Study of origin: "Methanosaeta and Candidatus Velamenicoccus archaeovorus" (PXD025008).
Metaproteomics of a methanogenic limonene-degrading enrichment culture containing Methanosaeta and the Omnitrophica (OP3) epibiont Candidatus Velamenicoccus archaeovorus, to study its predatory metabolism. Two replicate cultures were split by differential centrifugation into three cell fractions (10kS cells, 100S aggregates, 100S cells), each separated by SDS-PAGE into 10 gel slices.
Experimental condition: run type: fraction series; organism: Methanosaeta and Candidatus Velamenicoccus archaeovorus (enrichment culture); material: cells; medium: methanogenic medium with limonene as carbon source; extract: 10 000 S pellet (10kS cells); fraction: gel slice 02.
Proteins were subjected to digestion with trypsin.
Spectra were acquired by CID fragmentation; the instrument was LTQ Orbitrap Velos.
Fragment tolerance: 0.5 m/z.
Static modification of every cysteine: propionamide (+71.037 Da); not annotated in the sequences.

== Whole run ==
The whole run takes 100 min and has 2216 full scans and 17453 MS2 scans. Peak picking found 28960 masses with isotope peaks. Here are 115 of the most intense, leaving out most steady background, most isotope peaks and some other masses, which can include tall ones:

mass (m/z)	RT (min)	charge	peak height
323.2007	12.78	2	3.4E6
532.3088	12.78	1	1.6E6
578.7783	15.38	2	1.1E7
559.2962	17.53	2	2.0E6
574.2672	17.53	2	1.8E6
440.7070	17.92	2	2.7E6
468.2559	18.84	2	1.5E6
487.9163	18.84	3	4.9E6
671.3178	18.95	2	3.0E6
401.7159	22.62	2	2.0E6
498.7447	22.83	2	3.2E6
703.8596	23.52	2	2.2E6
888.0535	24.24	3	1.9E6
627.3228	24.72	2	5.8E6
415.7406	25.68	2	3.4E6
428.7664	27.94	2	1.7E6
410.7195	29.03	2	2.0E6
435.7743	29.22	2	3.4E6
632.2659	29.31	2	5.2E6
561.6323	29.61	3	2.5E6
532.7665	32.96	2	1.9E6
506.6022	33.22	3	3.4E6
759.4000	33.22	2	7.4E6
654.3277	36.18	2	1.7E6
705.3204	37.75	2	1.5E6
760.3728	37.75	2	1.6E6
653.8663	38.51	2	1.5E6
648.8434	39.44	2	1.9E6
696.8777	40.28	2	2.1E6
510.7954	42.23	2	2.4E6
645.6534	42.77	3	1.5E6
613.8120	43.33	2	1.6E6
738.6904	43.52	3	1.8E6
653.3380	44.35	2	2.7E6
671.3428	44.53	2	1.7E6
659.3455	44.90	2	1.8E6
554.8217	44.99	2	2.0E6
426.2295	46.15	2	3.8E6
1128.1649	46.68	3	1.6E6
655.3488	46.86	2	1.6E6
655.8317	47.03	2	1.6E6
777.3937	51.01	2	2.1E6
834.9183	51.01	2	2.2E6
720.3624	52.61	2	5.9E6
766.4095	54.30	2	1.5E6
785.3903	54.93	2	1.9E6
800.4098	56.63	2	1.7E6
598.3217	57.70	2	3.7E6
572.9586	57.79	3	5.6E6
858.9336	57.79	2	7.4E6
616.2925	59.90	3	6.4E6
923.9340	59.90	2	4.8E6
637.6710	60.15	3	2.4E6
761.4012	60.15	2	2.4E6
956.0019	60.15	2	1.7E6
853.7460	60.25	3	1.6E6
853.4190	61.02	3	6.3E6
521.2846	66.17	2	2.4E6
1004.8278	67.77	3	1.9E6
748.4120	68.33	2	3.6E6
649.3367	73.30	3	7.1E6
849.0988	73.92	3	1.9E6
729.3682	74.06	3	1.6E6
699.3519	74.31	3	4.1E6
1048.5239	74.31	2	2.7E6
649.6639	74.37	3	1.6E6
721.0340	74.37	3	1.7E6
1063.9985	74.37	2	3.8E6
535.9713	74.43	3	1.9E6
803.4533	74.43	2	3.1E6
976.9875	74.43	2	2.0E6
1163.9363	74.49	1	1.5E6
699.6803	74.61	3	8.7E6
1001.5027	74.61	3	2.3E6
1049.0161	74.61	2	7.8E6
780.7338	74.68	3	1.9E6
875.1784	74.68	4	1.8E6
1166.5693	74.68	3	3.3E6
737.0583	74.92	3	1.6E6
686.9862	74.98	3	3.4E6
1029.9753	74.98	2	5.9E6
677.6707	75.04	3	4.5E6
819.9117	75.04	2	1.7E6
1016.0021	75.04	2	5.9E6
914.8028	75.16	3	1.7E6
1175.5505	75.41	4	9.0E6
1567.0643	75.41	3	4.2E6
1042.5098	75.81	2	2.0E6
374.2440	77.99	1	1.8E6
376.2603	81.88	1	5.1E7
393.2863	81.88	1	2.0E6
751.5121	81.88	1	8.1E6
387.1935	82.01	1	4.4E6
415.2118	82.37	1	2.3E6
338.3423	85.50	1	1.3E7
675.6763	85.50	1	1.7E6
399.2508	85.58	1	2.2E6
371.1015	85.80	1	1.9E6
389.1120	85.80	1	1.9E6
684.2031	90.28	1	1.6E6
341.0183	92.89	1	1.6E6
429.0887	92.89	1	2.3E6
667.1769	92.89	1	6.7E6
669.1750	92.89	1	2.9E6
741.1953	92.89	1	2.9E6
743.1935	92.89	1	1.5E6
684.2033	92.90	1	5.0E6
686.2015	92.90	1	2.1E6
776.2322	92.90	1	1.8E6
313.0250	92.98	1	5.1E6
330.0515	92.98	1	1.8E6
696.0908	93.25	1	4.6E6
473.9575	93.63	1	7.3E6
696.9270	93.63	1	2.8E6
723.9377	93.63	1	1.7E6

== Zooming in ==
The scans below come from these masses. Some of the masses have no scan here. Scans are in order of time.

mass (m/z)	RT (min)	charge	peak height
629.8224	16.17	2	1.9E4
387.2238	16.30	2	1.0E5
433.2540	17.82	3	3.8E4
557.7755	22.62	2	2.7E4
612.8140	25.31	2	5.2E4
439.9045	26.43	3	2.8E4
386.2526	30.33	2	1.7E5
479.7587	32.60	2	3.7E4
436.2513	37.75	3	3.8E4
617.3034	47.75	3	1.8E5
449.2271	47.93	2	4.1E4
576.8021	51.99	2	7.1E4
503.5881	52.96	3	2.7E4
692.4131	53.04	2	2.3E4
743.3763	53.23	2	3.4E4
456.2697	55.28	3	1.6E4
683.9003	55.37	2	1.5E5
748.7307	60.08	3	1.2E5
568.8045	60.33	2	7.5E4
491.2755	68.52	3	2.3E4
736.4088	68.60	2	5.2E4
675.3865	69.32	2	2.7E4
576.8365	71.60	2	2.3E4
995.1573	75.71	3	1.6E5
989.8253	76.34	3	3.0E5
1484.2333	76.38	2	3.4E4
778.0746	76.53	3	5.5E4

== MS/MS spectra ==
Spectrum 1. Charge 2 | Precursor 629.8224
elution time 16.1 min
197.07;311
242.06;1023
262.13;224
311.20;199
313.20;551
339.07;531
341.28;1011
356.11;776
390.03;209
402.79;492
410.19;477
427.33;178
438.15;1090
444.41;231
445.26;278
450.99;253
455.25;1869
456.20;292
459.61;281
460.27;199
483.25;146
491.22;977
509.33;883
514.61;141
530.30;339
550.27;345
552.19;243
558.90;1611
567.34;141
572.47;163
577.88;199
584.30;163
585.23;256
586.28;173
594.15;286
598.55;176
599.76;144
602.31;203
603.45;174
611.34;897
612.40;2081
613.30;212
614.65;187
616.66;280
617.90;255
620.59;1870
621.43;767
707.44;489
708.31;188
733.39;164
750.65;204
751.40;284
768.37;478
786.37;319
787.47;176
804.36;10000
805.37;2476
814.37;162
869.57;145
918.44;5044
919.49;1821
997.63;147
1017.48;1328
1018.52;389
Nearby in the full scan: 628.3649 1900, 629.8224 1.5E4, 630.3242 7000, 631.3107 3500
Fragment assignments: b3 = 242.06, y2 = 262.13, a4 = 313.20, b4 = 341.28, y7++ = 402.79, b5-NH3 = 438.15, b5 = 455.25, b5 isotope = 456.20, y4 = 491.22, y9++ = 509.33, b6 = 552.19, y10++ = 558.90, y5-H2O = 602.31, a7 = 611.34, parent-H2O++ = 620.59, y6 = 707.44, y6 isotope = 708.31, b8-NH3 = 751.40, b8 = 768.37, y7-H2O = 786.37, y7-H2O isotope = 787.47, y7 = 804.36, y7 isotope = 805.37, y8 = 918.44, y8 isotope = 919.49, y9 = 1017.48, y9 isotope = 1018.52
Candidate: AAVVNPSETQSR
Confidence: 99%

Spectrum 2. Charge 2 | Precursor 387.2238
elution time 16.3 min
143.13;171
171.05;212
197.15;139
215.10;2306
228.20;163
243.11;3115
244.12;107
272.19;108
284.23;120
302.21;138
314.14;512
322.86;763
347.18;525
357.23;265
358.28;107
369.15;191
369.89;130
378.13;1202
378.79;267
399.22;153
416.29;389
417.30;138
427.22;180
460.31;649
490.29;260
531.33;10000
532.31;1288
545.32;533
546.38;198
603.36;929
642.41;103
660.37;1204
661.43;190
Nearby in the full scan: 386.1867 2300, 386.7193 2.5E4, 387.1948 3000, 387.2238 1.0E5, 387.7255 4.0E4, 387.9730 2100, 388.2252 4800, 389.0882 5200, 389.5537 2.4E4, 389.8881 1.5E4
Fragment assignments: a2 = 215.10, b2 = 243.11, b3 = 314.14, y3 = 347.18, parent-H2O++ = 378.13, y4 = 460.31, y5 = 531.33, y5 isotope = 532.31, y6 = 660.37, y6 isotope = 661.43
Candidate: LEAIAEK
Confidence: 99%

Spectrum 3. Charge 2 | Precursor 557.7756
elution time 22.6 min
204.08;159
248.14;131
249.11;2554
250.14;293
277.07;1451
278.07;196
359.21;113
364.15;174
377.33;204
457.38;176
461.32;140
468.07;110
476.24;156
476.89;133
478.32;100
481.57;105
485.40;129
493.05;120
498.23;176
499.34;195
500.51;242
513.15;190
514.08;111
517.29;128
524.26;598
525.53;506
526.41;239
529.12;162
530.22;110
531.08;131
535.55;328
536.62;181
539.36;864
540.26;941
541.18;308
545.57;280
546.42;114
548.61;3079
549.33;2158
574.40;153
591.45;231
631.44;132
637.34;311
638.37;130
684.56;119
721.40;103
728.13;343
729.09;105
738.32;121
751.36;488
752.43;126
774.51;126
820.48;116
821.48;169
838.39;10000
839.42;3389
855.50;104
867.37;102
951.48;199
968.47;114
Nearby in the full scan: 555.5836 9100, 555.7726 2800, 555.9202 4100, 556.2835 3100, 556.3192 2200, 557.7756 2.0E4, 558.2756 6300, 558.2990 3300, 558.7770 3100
Fragment assignments: a2 = 249.11, b2 = 277.07, y3 = 377.33, y4 = 524.26, parent-H2O++ = 548.61, b5 = 591.45, y5 = 637.34, y5 isotope = 638.37, y6 = 751.36, y6 isotope = 752.43, y7 = 838.39, y7 isotope = 839.42
Candidate: YISNLM[Oxidation]ETK
Confidence: 99%

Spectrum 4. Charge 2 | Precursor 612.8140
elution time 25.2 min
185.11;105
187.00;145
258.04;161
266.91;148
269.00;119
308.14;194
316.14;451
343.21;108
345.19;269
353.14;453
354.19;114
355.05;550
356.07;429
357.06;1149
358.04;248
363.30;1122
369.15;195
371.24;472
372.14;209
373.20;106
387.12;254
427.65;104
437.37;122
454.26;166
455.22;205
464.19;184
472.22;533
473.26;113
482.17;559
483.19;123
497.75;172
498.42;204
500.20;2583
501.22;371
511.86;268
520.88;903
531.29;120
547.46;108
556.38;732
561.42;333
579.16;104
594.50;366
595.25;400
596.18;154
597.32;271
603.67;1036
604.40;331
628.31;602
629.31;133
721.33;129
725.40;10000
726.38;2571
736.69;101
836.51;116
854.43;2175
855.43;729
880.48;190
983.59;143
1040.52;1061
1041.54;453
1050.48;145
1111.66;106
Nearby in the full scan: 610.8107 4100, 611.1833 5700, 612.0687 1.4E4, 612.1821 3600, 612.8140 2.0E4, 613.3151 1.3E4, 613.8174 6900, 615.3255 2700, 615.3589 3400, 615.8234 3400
Fragment assignments: y3 = 345.19, b4-H2O = 353.14, b4-H2O isotope = 354.19, y7++ = 363.30, b4 = 371.24, a5 = 472.22, b5-H2O = 482.17, b5-H2O isotope = 483.19, b5 = 500.20, b5 isotope = 501.22, y10-H2O++ = 511.86, y10++ = 520.88, y5 = 531.29, y11++ = 556.38, b6 = 597.32, parent-H2O++ = 603.67, y6 = 628.31, y6 isotope = 629.31, y7 = 725.40, y7 isotope = 726.38, y8 = 854.43, y8 isotope = 855.43, y10 = 1040.52, y10 isotope = 1041.54
Candidate: LAGEEPPGEGIR
Confidence: 99%

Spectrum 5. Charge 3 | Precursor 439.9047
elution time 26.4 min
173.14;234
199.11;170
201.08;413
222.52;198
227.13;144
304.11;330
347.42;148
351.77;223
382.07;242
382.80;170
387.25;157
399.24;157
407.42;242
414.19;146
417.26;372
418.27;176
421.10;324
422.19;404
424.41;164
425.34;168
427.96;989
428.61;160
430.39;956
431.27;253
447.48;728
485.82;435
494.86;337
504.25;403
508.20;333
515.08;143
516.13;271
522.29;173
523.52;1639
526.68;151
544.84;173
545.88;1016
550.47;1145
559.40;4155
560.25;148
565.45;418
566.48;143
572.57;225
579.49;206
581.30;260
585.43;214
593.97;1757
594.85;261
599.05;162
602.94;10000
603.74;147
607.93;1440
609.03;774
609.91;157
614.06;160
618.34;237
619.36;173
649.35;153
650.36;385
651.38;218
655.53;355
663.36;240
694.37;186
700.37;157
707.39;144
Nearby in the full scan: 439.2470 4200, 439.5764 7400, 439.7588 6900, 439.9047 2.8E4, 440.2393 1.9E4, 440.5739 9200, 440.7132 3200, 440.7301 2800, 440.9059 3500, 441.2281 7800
Fragment assignments: a2 = 173.14, b2 = 201.08, y2 = 304.11, y3 = 417.26, a4 or y7++ = 430.39, y8++ = 494.86, y4 = 504.25, y9-H2O++ = 550.47, y9++ = 559.40, y10-H2O++ = 593.97, y10++ = 602.94, y5 = 618.34
Candidate: ISEKLENSLER
Confidence: 99%

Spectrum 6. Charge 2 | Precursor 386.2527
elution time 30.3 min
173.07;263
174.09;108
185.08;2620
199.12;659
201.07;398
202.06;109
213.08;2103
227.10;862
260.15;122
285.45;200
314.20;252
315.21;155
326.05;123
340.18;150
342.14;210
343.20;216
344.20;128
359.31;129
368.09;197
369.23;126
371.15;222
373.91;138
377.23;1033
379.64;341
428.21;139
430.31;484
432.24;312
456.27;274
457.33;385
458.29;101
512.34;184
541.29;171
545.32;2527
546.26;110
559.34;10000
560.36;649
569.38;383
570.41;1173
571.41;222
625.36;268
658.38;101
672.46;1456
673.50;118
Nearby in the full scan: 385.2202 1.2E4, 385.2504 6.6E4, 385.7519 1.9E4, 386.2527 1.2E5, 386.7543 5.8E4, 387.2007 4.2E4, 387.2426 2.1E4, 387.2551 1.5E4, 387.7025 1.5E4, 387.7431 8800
Fragment assignments: a2 = 185.08, b2 = 213.08, a3 = 314.20, b3 = 342.14, parent-H2O++ = 377.23, y4 = 430.31, y5 = 559.34, y5 isotope = 560.36, b6 = 625.36, y6 = 672.46, y6 isotope = 673.50
Candidate: VLEAVIK
Confidence: 95%

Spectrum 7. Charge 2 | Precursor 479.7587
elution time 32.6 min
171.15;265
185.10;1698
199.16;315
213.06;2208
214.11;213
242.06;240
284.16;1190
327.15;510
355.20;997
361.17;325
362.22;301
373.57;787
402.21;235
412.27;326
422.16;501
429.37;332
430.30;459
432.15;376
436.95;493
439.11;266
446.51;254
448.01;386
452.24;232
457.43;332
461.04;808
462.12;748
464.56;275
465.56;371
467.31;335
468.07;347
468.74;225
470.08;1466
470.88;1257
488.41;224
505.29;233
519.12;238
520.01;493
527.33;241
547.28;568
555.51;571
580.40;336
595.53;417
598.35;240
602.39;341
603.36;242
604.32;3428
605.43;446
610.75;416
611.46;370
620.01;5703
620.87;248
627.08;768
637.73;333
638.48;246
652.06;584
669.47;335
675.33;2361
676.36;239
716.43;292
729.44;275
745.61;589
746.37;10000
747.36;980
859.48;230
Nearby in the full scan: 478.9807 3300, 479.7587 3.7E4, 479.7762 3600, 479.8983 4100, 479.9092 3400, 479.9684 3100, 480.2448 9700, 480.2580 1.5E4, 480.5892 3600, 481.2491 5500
Fragment assignments: a2 = 185.10, b2 = 213.06, b3 = 284.16, b4 = 355.20, y2 = 361.17, b5 = 412.27, y3 = 432.15, b6 = 527.33, y4 = 547.28, b7-H2O = 580.40, b7 = 598.35, y5 = 604.32, y5 isotope = 605.43, y6 = 675.33, y6 isotope = 676.36, y7 = 746.37, y7 isotope = 747.36, y8 = 859.48
Candidate: VLAAGDAWR
Confidence: 99%

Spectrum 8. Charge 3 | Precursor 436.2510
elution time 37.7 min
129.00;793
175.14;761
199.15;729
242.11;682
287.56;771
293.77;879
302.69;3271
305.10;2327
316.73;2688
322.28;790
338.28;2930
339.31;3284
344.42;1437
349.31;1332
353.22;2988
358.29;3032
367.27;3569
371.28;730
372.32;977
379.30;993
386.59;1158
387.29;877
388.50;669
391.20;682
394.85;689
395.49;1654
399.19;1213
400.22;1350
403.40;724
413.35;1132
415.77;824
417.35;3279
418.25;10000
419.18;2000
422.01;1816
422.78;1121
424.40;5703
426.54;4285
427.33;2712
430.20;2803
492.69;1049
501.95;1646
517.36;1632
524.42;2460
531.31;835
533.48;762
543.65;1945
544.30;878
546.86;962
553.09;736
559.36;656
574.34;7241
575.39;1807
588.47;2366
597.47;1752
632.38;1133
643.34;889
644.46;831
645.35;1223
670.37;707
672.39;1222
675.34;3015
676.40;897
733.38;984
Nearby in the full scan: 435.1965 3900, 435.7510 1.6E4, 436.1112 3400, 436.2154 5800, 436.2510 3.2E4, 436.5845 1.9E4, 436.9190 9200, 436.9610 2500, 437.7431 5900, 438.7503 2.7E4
Fragment assignments: y1-H2O = 129.00, b2 = 242.11, y6++ = 287.56, y3 = 305.10, b5++ = 316.73, y7++ or b3-H2O = 338.28, b6-H2O++ = 358.29, b6++ = 367.27, y4-H2O = 400.22, y4 = 418.25, y4 isotope = 419.18, b9++ = 501.95, y5 = 517.36, y10++ = 533.48, y6 = 574.34, y6 isotope = 575.39, y11++ = 597.47, b5 = 632.38, y7 = 675.34, y7 isotope = 676.40, b6 = 733.38
Candidate: LKNEFTGVLTGK
Confidence: 99%

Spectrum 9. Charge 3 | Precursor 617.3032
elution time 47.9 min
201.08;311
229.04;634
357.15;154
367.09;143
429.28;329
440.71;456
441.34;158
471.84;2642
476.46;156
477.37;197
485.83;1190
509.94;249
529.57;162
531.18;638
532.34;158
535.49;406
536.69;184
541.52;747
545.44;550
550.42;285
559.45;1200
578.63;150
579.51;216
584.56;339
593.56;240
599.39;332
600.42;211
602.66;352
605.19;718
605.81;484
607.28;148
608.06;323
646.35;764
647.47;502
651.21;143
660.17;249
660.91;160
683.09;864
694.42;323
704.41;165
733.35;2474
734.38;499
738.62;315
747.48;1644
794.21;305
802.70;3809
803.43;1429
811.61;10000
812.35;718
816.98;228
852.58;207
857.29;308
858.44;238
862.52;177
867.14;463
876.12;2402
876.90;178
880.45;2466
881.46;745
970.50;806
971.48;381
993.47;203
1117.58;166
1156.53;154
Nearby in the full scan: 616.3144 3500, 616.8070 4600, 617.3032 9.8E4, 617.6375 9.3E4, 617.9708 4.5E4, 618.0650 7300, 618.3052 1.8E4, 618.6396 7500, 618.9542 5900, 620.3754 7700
Fragment assignments: b2 = 229.04, b7++ = 429.28, y8++ = 440.71, b8++ = 485.83, y5 = 531.18, y5 isotope = 532.34, b9++ = 559.45, y6 = 646.35, y12++ = 683.09, b6 = 694.42, y7 = 733.35, y7 isotope = 734.38, y13++ = 747.48, y14-H2O++ = 802.70, y14++ = 811.61, b14++ = 816.98, b15++ = 852.58, b7 = 857.29, y15++ = 876.12, y8 = 880.45, y8 isotope = 881.46, b8 = 970.50, b8 isotope = 971.48, y9 = 993.47, b9 = 1117.58, y10 = 1156.53
Candidate: VEQEAHYLFSDAELAK
Confidence: 99%

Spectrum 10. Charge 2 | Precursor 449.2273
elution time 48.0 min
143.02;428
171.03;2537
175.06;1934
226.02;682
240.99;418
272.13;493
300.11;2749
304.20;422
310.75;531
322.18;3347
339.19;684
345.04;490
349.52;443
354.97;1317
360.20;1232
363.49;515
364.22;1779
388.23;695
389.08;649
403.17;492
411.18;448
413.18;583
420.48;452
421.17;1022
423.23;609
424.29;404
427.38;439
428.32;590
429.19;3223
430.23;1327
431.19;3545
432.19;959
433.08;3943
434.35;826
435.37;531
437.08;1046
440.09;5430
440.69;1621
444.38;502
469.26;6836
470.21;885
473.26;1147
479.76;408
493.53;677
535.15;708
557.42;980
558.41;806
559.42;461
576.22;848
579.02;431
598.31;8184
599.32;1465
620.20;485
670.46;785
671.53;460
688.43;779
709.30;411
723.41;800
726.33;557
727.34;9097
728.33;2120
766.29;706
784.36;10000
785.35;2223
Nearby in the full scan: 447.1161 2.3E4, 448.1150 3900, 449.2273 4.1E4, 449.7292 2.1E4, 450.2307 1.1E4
Fragment assignments: a2 = 143.02, b2 = 171.03, y1 = 175.06, a3 = 272.13, b3 = 300.11, y2-H2O = 304.20, y2 = 322.18, y5++ = 364.22, b4-H2O = 411.18, b4 = 429.19, parent-H2O++ = 440.09, y3 = 469.26, y3 isotope = 470.21, b5 = 576.22, y4 = 598.31, y4 isotope = 599.32, y5-H2O = 709.30, b6 = 723.41, y5 = 727.34, y5 isotope = 728.33, y6-H2O = 766.29, y6 = 784.36, y6 isotope = 785.35
Candidate: LGEEFFR
Confidence: 99%

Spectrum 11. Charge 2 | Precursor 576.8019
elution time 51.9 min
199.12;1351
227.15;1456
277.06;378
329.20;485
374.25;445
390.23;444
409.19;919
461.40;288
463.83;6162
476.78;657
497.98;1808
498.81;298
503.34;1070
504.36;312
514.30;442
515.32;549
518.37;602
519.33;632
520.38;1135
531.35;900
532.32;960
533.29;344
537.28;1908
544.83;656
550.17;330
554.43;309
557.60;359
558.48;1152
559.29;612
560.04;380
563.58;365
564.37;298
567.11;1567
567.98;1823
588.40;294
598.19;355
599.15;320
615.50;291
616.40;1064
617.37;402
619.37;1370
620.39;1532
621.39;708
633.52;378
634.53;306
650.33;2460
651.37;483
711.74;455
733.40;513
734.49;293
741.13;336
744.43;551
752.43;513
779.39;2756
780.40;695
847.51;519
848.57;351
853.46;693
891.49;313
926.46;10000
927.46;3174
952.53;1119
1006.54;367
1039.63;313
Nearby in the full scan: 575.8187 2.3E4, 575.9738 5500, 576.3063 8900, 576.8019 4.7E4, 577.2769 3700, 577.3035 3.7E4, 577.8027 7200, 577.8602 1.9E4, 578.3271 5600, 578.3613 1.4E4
Fragment assignments: a2 = 199.12, b2 = 227.15, b3 = 374.25, y6++ = 390.23, y3 = 409.19, y7++ = 463.83, b4 = 503.34, b4 isotope = 504.36, y4-H2O = 519.33, y8++ = 520.38, y4 = 537.28, parent-H2O++ = 567.98, a5 = 588.40, b5 = 616.40, b5 isotope = 617.37, y5 = 650.33, y5 isotope = 651.37, b6 = 744.43, y6 = 779.39, y6 isotope = 780.40, b7 = 891.49, y7 = 926.46, y7 isotope = 927.46, b8 = 1006.54, y8 = 1039.63
Candidate: LLFELQM[Oxidation]DK
Confidence: 99%

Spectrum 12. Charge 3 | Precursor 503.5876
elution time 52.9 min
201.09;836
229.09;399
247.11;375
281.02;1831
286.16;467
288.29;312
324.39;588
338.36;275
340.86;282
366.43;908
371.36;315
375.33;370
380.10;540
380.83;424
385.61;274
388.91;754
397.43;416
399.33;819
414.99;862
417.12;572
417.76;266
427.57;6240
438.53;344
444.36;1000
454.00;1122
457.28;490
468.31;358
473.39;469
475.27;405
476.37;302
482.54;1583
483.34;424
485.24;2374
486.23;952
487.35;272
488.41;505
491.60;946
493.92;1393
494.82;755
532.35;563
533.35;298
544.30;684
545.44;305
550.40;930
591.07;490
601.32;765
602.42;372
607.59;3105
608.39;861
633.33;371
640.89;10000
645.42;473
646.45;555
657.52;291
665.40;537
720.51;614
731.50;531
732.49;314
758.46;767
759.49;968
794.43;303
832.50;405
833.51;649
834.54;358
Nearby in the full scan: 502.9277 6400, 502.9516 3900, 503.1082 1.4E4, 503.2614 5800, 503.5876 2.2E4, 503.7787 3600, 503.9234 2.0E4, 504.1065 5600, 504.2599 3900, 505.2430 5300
Fragment assignments: no ion series assigned
Candidate: no peptide assigned

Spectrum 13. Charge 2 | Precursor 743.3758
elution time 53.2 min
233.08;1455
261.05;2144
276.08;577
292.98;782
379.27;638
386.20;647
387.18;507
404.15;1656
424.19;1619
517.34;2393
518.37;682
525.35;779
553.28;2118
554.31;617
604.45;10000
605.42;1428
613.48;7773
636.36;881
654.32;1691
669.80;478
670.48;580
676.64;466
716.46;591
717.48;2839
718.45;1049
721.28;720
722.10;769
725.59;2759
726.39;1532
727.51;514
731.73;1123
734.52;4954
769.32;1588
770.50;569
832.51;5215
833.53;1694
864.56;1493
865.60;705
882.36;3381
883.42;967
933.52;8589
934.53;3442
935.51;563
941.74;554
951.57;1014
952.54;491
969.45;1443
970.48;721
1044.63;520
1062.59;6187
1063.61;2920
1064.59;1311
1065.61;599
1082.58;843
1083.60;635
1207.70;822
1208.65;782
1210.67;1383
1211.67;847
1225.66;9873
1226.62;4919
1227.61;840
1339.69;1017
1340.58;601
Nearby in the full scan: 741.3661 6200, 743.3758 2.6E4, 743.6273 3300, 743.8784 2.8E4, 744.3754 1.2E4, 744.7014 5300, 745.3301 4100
Fragment assignments: a2 = 233.08, b2 = 261.05, y2 = 276.08, y3-H2O = 386.20, y3 = 404.15, b3 = 424.19, y4 = 517.34, y4 isotope = 518.37, a4 = 525.35, b4 = 553.28, b4 isotope = 554.31, y5 = 604.45, y5 isotope = 605.42, y10++ = 613.48, b5-H2O = 636.36, b5 = 654.32, y11++ = 669.80, y6 = 717.48, y6 isotope = 718.45, parent-H2O++ = 734.52, b6 = 769.32, b6 isotope = 770.50, y7 = 832.51, y7 isotope = 833.53, b7 = 882.36, b7 isotope = 883.42, y8 = 933.52, y8 isotope = 934.53, b8 = 969.45, b8 isotope = 970.48, y9-H2O = 1044.63, y9 = 1062.59, y9 isotope = 1063.61, b9 = 1082.58, b9 isotope = 1083.60, b10 = 1210.67, b10 isotope = 1211.67, y10 = 1225.66, y10 isotope = 1226.62, b11 = 1339.69, b11 isotope = 1340.58
Candidate: FLYETDLSLQEK
Confidence: 99%

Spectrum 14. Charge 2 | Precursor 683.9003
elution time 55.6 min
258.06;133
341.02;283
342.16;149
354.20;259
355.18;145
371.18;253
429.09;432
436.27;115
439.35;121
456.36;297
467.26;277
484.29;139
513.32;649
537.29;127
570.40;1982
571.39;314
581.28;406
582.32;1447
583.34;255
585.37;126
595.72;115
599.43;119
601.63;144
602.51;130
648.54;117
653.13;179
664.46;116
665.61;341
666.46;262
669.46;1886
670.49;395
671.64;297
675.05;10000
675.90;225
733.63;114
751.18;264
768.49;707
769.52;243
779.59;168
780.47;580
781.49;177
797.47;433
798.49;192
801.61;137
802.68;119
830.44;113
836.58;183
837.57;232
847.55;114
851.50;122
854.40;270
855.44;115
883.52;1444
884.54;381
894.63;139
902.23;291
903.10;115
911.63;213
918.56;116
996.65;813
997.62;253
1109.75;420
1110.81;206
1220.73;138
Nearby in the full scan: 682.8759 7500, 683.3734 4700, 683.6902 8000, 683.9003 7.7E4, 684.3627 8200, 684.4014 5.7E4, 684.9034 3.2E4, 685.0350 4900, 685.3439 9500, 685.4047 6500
Fragment assignments: b3-NH3 = 354.20, b3 = 371.18, b4-NH3 = 467.26, y5 = 513.32, y6 = 570.40, b5-H2O = 581.28, b5-NH3 = 582.32, b5-NH3 isotope = 583.34, y7 = 669.46, parent-H2O++ = 675.05, y8 = 768.49, b7-NH3 = 780.47, b7-NH3 isotope = 781.49, b7 = 797.47, b7 isotope = 798.49, b8-NH3 = 837.57, b8 = 854.40, b8 isotope = 855.44, y9 = 883.52, y9 isotope = 884.54, b9 = 911.63, y10 = 996.65, y10 isotope = 997.62, y11 = 1109.75, y11 isotope = 1110.81
Candidate: QEIIDVVGGPVLK
Confidence: 99%

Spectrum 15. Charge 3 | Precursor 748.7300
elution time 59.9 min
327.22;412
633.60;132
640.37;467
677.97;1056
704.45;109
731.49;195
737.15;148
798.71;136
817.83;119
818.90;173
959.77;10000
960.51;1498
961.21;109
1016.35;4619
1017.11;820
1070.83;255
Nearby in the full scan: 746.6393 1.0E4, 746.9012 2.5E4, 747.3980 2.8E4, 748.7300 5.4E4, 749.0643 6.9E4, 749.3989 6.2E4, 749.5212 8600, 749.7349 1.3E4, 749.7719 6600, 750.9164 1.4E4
Fragment assignments: b3 = 327.22, y19+++ = 677.97, y18++ = 959.77, b10-H2O = 960.51, y19++ = 1016.35
Candidate: NVIPALIAEGQGDKGGIYWSR
Confidence: 90%

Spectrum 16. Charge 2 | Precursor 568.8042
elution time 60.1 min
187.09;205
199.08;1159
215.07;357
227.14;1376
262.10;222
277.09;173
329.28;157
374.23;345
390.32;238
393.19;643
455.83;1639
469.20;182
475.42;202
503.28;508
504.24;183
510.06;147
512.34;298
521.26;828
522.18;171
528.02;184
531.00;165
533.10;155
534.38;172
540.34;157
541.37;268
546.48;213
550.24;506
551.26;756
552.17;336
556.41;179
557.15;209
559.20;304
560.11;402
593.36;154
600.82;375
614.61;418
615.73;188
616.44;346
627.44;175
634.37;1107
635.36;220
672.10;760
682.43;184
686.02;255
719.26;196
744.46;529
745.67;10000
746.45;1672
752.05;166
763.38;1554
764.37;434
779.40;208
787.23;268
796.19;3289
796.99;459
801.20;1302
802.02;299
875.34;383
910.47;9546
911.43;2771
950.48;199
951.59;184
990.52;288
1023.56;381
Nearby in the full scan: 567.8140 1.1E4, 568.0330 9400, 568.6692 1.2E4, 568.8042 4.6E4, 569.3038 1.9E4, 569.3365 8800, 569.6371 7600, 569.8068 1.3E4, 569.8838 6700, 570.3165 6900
Relative to scan 11, the neutral mass is about 16.00 Da lighter. Recurring here: scan 11's b2, b3, b5 and b6. Moved by the same mass: scan 11's b7 to 875.34, b8 to 990.52, y3 to 393.19, y4 to 521.26, y5 to 634.37.
Fragment assignments: a2 = 199.08, b2 = 227.14, y2 = 262.10, b3 = 374.23, y3 = 393.19, y7++ = 455.83, y8++ = 512.34, y4 = 521.26, y4 isotope = 522.18, b5 = 616.44, y5 = 634.37, y5 isotope = 635.36, b6 = 744.46, y6 = 763.38, y6 isotope = 764.37, b7 = 875.34, y7 = 910.47, y7 isotope = 911.43, b8 = 990.52, y8 = 1023.56
Candidate: LLFELQMDK
Confidence: 99%

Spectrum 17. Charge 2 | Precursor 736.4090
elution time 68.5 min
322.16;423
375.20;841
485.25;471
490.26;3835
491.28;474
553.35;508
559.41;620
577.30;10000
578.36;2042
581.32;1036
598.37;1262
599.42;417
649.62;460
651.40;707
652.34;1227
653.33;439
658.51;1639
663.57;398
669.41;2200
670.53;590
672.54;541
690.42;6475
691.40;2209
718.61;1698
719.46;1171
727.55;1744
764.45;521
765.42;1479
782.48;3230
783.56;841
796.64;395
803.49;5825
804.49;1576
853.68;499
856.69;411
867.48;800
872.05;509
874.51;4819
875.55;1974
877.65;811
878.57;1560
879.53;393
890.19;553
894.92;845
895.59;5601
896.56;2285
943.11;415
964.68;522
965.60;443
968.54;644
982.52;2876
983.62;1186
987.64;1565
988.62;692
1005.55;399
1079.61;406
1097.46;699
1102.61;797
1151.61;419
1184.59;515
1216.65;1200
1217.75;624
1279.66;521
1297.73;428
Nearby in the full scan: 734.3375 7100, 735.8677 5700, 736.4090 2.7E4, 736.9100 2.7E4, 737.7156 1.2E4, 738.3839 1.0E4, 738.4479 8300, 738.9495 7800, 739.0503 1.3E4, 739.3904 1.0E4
Fragment assignments: y3 = 375.20, b5 = 485.25, y4 = 490.26, y4 isotope = 491.28, y5-H2O = 559.41, y5 = 577.30, y5 isotope = 578.36, b6-NH3 = 581.32, b6 = 598.37, b6 isotope = 599.42, b7-H2O = 651.40, b7-NH3 = 652.34, b7-NH3 isotope = 653.33, y12++ = 658.51, b7 = 669.41, b7 isotope = 670.53, y6 = 690.42, y6 isotope = 691.40, parent-H2O++ = 727.55, b8-H2O = 764.45, b8-NH3 = 765.42, b8 = 782.48, b8 isotope = 783.56, y7 = 803.49, y7 isotope = 804.49, y8 = 874.51, y8 isotope = 875.55, b9-NH3 = 878.57, b9-NH3 isotope = 879.53, b9 = 895.59, b9 isotope = 896.56, b10-H2O = 964.68, b10 = 982.52, b10 isotope = 983.62, y9 = 987.64, y9 isotope = 988.62, b11-H2O = 1079.61, y10 = 1102.61, b12 = 1184.59, y11 = 1216.65, y11 isotope = 1217.75, b13-H2O = 1279.66
Candidate: GVVNDLALLSDSIR
Confidence: 99%

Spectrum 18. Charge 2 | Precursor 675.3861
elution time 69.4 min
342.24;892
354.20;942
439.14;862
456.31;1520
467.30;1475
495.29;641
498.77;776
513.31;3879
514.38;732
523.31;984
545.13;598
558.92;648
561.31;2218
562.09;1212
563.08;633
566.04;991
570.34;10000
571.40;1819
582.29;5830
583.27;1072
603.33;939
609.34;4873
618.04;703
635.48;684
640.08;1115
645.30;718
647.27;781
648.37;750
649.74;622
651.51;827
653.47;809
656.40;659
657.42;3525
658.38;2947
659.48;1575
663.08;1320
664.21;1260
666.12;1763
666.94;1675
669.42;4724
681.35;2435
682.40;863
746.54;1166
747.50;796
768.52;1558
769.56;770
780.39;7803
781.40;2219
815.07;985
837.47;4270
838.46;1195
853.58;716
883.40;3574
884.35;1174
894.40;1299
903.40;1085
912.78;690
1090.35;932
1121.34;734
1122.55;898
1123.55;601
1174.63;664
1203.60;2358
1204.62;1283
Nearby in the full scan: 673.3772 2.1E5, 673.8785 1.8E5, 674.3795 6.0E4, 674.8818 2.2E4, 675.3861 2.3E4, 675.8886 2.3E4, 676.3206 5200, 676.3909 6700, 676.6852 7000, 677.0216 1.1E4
Relative to scan 14, the neutral mass is about 17.03 Da lighter. Shared peaks include that scan's y5, y6, y7, y8 and y9. Moved by the same mass: scan 14's b3 to 354.20, b7 to 780.39, b8 to 837.47, b9 to 894.40.
Fragment assignments: y3-NH3 = 342.24, b3 = 354.20, y4 = 456.31, b4 = 467.30, y5-H2O = 495.29, y10++ = 498.77, y5 = 513.31, y5 isotope = 514.38, y6 = 570.34, y6 isotope = 571.40, b5 = 582.29, b5 isotope = 583.27, y7 = 669.42, b6 = 681.35, b6 isotope = 682.40, y8 = 768.52, y8 isotope = 769.56, b7 = 780.39, b7 isotope = 781.40, b8 = 837.47, b8 isotope = 838.46, y9 = 883.40, y9 isotope = 884.35, b9 = 894.40, b12 = 1203.60, b12 isotope = 1204.62
Candidate: [Gln->pyro-Glu]-QEIIDVVGGPVLK
Confidence: 99%

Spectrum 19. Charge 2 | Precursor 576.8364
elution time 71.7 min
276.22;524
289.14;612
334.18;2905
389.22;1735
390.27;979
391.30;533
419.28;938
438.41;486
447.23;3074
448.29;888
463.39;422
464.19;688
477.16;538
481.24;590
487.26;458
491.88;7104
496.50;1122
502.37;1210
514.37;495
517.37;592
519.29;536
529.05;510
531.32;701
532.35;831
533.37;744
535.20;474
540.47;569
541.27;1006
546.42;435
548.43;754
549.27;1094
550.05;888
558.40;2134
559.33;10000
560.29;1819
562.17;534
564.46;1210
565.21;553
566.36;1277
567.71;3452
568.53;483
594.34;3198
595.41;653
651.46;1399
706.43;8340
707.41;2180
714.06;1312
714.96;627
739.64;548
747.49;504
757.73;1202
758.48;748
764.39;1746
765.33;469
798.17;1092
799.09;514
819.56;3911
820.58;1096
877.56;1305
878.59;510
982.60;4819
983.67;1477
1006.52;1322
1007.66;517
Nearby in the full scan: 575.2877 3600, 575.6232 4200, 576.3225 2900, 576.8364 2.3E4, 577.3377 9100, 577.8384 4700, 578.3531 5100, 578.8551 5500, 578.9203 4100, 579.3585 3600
Fragment assignments: y2 = 276.22, b3 = 334.18, y3 = 389.22, a4 = 419.28, b4 = 447.23, b4 isotope = 448.29, y8++ = 491.88, y4 = 502.37, y9++ = 548.43, y5 = 559.33, y5 isotope = 560.29, a5 = 566.36, parent-H2O++ = 567.71, b5 = 594.34, b5 isotope = 595.41, b6 = 651.46, y6 = 706.43, y6 isotope = 707.41, b7 = 764.39, b7 isotope = 765.33, y7 = 819.56, y7 isotope = 820.58, b8 = 877.56, b8 isotope = 878.59, y8 = 982.60, y8 isotope = 983.67, b9 = 1006.52, b9 isotope = 1007.66
Candidate: GIYLFGILEK
Confidence: 99%

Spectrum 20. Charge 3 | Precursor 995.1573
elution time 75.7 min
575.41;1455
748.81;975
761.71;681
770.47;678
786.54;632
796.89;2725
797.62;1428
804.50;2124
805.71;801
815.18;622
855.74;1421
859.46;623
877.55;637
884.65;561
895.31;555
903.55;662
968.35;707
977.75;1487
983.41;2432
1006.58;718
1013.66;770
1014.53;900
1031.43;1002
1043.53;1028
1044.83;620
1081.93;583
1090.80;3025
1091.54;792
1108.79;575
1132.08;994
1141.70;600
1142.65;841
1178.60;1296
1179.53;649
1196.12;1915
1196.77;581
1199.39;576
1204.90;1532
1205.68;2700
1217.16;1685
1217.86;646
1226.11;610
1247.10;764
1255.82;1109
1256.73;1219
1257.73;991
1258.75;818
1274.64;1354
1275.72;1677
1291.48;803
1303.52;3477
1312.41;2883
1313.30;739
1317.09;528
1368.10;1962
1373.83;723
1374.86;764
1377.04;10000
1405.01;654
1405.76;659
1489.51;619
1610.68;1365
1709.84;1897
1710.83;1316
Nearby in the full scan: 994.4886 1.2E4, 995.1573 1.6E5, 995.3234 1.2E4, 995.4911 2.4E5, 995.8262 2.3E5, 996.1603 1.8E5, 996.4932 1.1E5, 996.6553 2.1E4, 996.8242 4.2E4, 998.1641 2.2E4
Fragment assignments: y5 = 575.41, b14++ = 770.47, y7-H2O = 786.54, b15-H2O++ = 796.89, y7 = 804.50, b16++ = 855.74, b8-H2O = 859.46, b8 = 877.55, b9 = 1006.58, y9-H2O = 1013.66, y9-NH3 = 1014.53, y9 = 1031.43, b21++ = 1090.80, b22-H2O++ = 1132.08, y10-H2O = 1142.65, b11 = 1178.60, b11 isotope = 1179.53, b23-H2O++ = 1196.12, b23++ = 1204.90, b24++ = 1255.82, y12-H2O = 1256.73, y12-H2O isotope = 1257.73, y12 = 1274.64, b12 = 1291.48, b25-H2O++ = 1303.52, b25++ = 1312.41, b26++ = 1377.04, b15 = 1610.68, b16 = 1709.84, b16 isotope = 1710.83
Candidate: YGLTVEDVETALM[Oxidation]TAVGGENITQTIEGR
Confidence: 90%

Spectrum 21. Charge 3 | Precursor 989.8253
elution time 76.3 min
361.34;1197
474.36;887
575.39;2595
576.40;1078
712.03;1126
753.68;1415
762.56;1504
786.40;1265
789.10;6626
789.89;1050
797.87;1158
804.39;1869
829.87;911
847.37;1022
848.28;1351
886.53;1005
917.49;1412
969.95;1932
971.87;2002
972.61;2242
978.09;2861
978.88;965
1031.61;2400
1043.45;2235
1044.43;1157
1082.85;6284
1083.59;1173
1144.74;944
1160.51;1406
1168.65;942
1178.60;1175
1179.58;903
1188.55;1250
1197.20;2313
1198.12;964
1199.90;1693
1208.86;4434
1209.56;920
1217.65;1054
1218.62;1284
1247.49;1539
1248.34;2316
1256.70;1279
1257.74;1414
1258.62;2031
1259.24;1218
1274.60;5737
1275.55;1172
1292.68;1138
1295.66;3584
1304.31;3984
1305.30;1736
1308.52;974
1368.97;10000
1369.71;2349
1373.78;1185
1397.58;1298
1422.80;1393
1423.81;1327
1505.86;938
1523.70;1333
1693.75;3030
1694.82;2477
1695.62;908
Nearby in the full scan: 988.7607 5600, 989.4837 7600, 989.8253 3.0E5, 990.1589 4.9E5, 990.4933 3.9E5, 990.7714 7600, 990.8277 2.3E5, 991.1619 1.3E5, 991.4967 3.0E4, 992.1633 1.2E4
Against scan 20, the neutral mass is about 16.00 Da lighter. Recurring here: scan 20's b11, y5, y7, y9 and y12. Shifted by that mass, divided by the ion's charge: that scan's b14++ to 762.56, b16 to 1693.75, b16++ to 847.37, b21++ to 1082.85, b23++ to 1197.20.
Fragment assignments: y3 = 361.34, y4 = 474.36, y5 = 575.39, y5 isotope = 576.40, b14++ = 762.56, y7-H2O = 786.40, b15-H2O++ = 789.10, b15++ = 797.87, y7 = 804.39, b16++ = 847.37, y17-H2O++ = 886.53, y8 = 917.49, y9 = 1031.61, b21++ = 1082.85, y10 = 1160.51, b11 = 1178.60, b11 isotope = 1179.58, b23++ = 1197.20, y23-H2O++ = 1208.86, y11 or y23++ = 1217.65, b24++ = 1247.49, y12 = 1274.60, y12 isotope = 1275.55, b25++ = 1304.31, b26++ = 1368.97, y13 = 1373.78, b27++ = 1397.58, b13 = 1422.80, b13 isotope = 1423.81, b14 = 1523.70, b16 = 1693.75, b16 isotope = 1694.82
Candidate: YGLTVEDVETALMTAVGGENITQTIEGR
Confidence: 90%

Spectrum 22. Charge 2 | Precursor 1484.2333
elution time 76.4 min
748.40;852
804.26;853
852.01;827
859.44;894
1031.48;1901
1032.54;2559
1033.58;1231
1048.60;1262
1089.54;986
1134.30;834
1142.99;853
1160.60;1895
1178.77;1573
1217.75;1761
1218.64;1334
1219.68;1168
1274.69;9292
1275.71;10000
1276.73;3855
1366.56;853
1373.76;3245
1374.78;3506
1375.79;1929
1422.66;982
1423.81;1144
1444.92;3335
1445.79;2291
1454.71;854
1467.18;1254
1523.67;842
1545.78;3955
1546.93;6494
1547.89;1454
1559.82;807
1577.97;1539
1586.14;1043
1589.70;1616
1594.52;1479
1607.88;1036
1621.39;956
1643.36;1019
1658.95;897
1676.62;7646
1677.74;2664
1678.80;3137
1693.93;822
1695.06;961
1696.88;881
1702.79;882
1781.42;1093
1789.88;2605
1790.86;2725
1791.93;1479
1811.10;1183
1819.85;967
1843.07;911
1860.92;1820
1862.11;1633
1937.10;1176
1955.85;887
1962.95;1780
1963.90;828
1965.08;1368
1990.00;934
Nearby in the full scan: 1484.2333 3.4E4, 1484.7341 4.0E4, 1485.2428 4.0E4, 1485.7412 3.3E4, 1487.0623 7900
Same neutral mass as scan 21, at another charge and at about the same time. Recurring here: that scan's b13, b14, b16, y9, y12 and y13.
Fragment assignments: b8-H2O = 859.44, y9 = 1031.48, b10-H2O = 1089.54, y10 or b11-H2O = 1160.60, y11 or y23++ = 1217.75, y12 = 1274.69, y13 = 1373.76, b13 = 1422.66, y14 = 1444.92, y14 isotope = 1445.79, b14 = 1523.67, y15 = 1545.78, b16 = 1693.93, b16 isotope = 1695.06, y17 or b18-H2O = 1789.88, y18 = 1860.92, y18 isotope = 1862.11
Candidate: YGLTVEDVETALMTAVGGENITQTIEGR
Confidence: 90%

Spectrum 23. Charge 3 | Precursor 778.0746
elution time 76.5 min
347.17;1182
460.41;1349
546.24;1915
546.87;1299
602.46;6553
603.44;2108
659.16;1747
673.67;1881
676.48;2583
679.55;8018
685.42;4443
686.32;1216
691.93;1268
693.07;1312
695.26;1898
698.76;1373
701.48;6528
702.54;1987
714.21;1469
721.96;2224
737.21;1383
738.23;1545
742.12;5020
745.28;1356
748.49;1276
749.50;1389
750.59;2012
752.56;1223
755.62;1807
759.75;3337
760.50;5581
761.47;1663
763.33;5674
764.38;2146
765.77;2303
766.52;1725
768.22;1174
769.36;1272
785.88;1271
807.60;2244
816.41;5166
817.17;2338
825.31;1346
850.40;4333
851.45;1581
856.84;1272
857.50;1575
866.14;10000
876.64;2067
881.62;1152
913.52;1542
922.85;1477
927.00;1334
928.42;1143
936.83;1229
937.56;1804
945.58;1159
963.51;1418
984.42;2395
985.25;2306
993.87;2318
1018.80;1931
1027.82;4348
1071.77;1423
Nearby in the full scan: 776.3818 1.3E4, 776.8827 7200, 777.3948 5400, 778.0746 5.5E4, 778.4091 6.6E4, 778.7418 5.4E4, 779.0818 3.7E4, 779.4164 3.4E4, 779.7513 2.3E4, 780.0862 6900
Fragment assignments: y3 = 347.17, y4 = 460.41, b5 = 602.46, b5 isotope = 603.44, y6 = 676.48, b12++ = 685.42, b6 = 701.48, b6 isotope = 702.54, b13++ = 742.12, y7 = 763.33, y7 isotope = 764.38, y14++ = 768.22, y15++ = 816.41, y8 = 850.40, y8 isotope = 851.45, y16++ = 866.14, y17++ = 922.85, y9-H2O = 945.58, y9 = 963.51, b18++ = 993.87, y19++ = 1027.82
Candidate: YDPLIVPVMELVLSSDTLDGR
Confidence: 99%

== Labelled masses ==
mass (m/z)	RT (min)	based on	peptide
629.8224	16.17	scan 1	AAVVNPSETQSR
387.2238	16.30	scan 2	LEAIAEK
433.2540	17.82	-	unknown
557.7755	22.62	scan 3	YISNLM[Oxidation]ETK
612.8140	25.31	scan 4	LAGEEPPGEGIR
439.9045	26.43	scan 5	ISEKLENSLER
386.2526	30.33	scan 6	VLEAVIK
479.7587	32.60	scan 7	VLAAGDAWR
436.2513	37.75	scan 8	LKNEFTGVLTGK
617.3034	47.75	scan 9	VEQEAHYLFSDAELAK
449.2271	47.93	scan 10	LGEEFFR
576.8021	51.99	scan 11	LLFELQM[Oxidation]DK
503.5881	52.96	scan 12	unknown
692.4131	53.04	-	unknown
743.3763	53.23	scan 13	FLYETDLSLQEK
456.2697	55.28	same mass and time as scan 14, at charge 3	QEIIDVVGGPVLK
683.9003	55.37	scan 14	QEIIDVVGGPVLK
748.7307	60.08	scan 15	NVIPALIAEGQGDKGGIYWSR
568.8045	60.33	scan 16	LLFELQMDK
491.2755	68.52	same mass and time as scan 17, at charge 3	GVVNDLALLSDSIR
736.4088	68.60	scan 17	GVVNDLALLSDSIR
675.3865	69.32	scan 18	[Gln->pyro-Glu]-QEIIDVVGGPVLK
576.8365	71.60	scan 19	GIYLFGILEK
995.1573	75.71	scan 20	YGLTVEDVETALM[Oxidation]TAVGGENITQTIEGR
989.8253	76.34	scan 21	YGLTVEDVETALMTAVGGENITQTIEGR
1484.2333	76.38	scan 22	YGLTVEDVETALMTAVGGENITQTIEGR
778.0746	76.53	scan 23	YDPLIVPVMELVLSSDTLDGR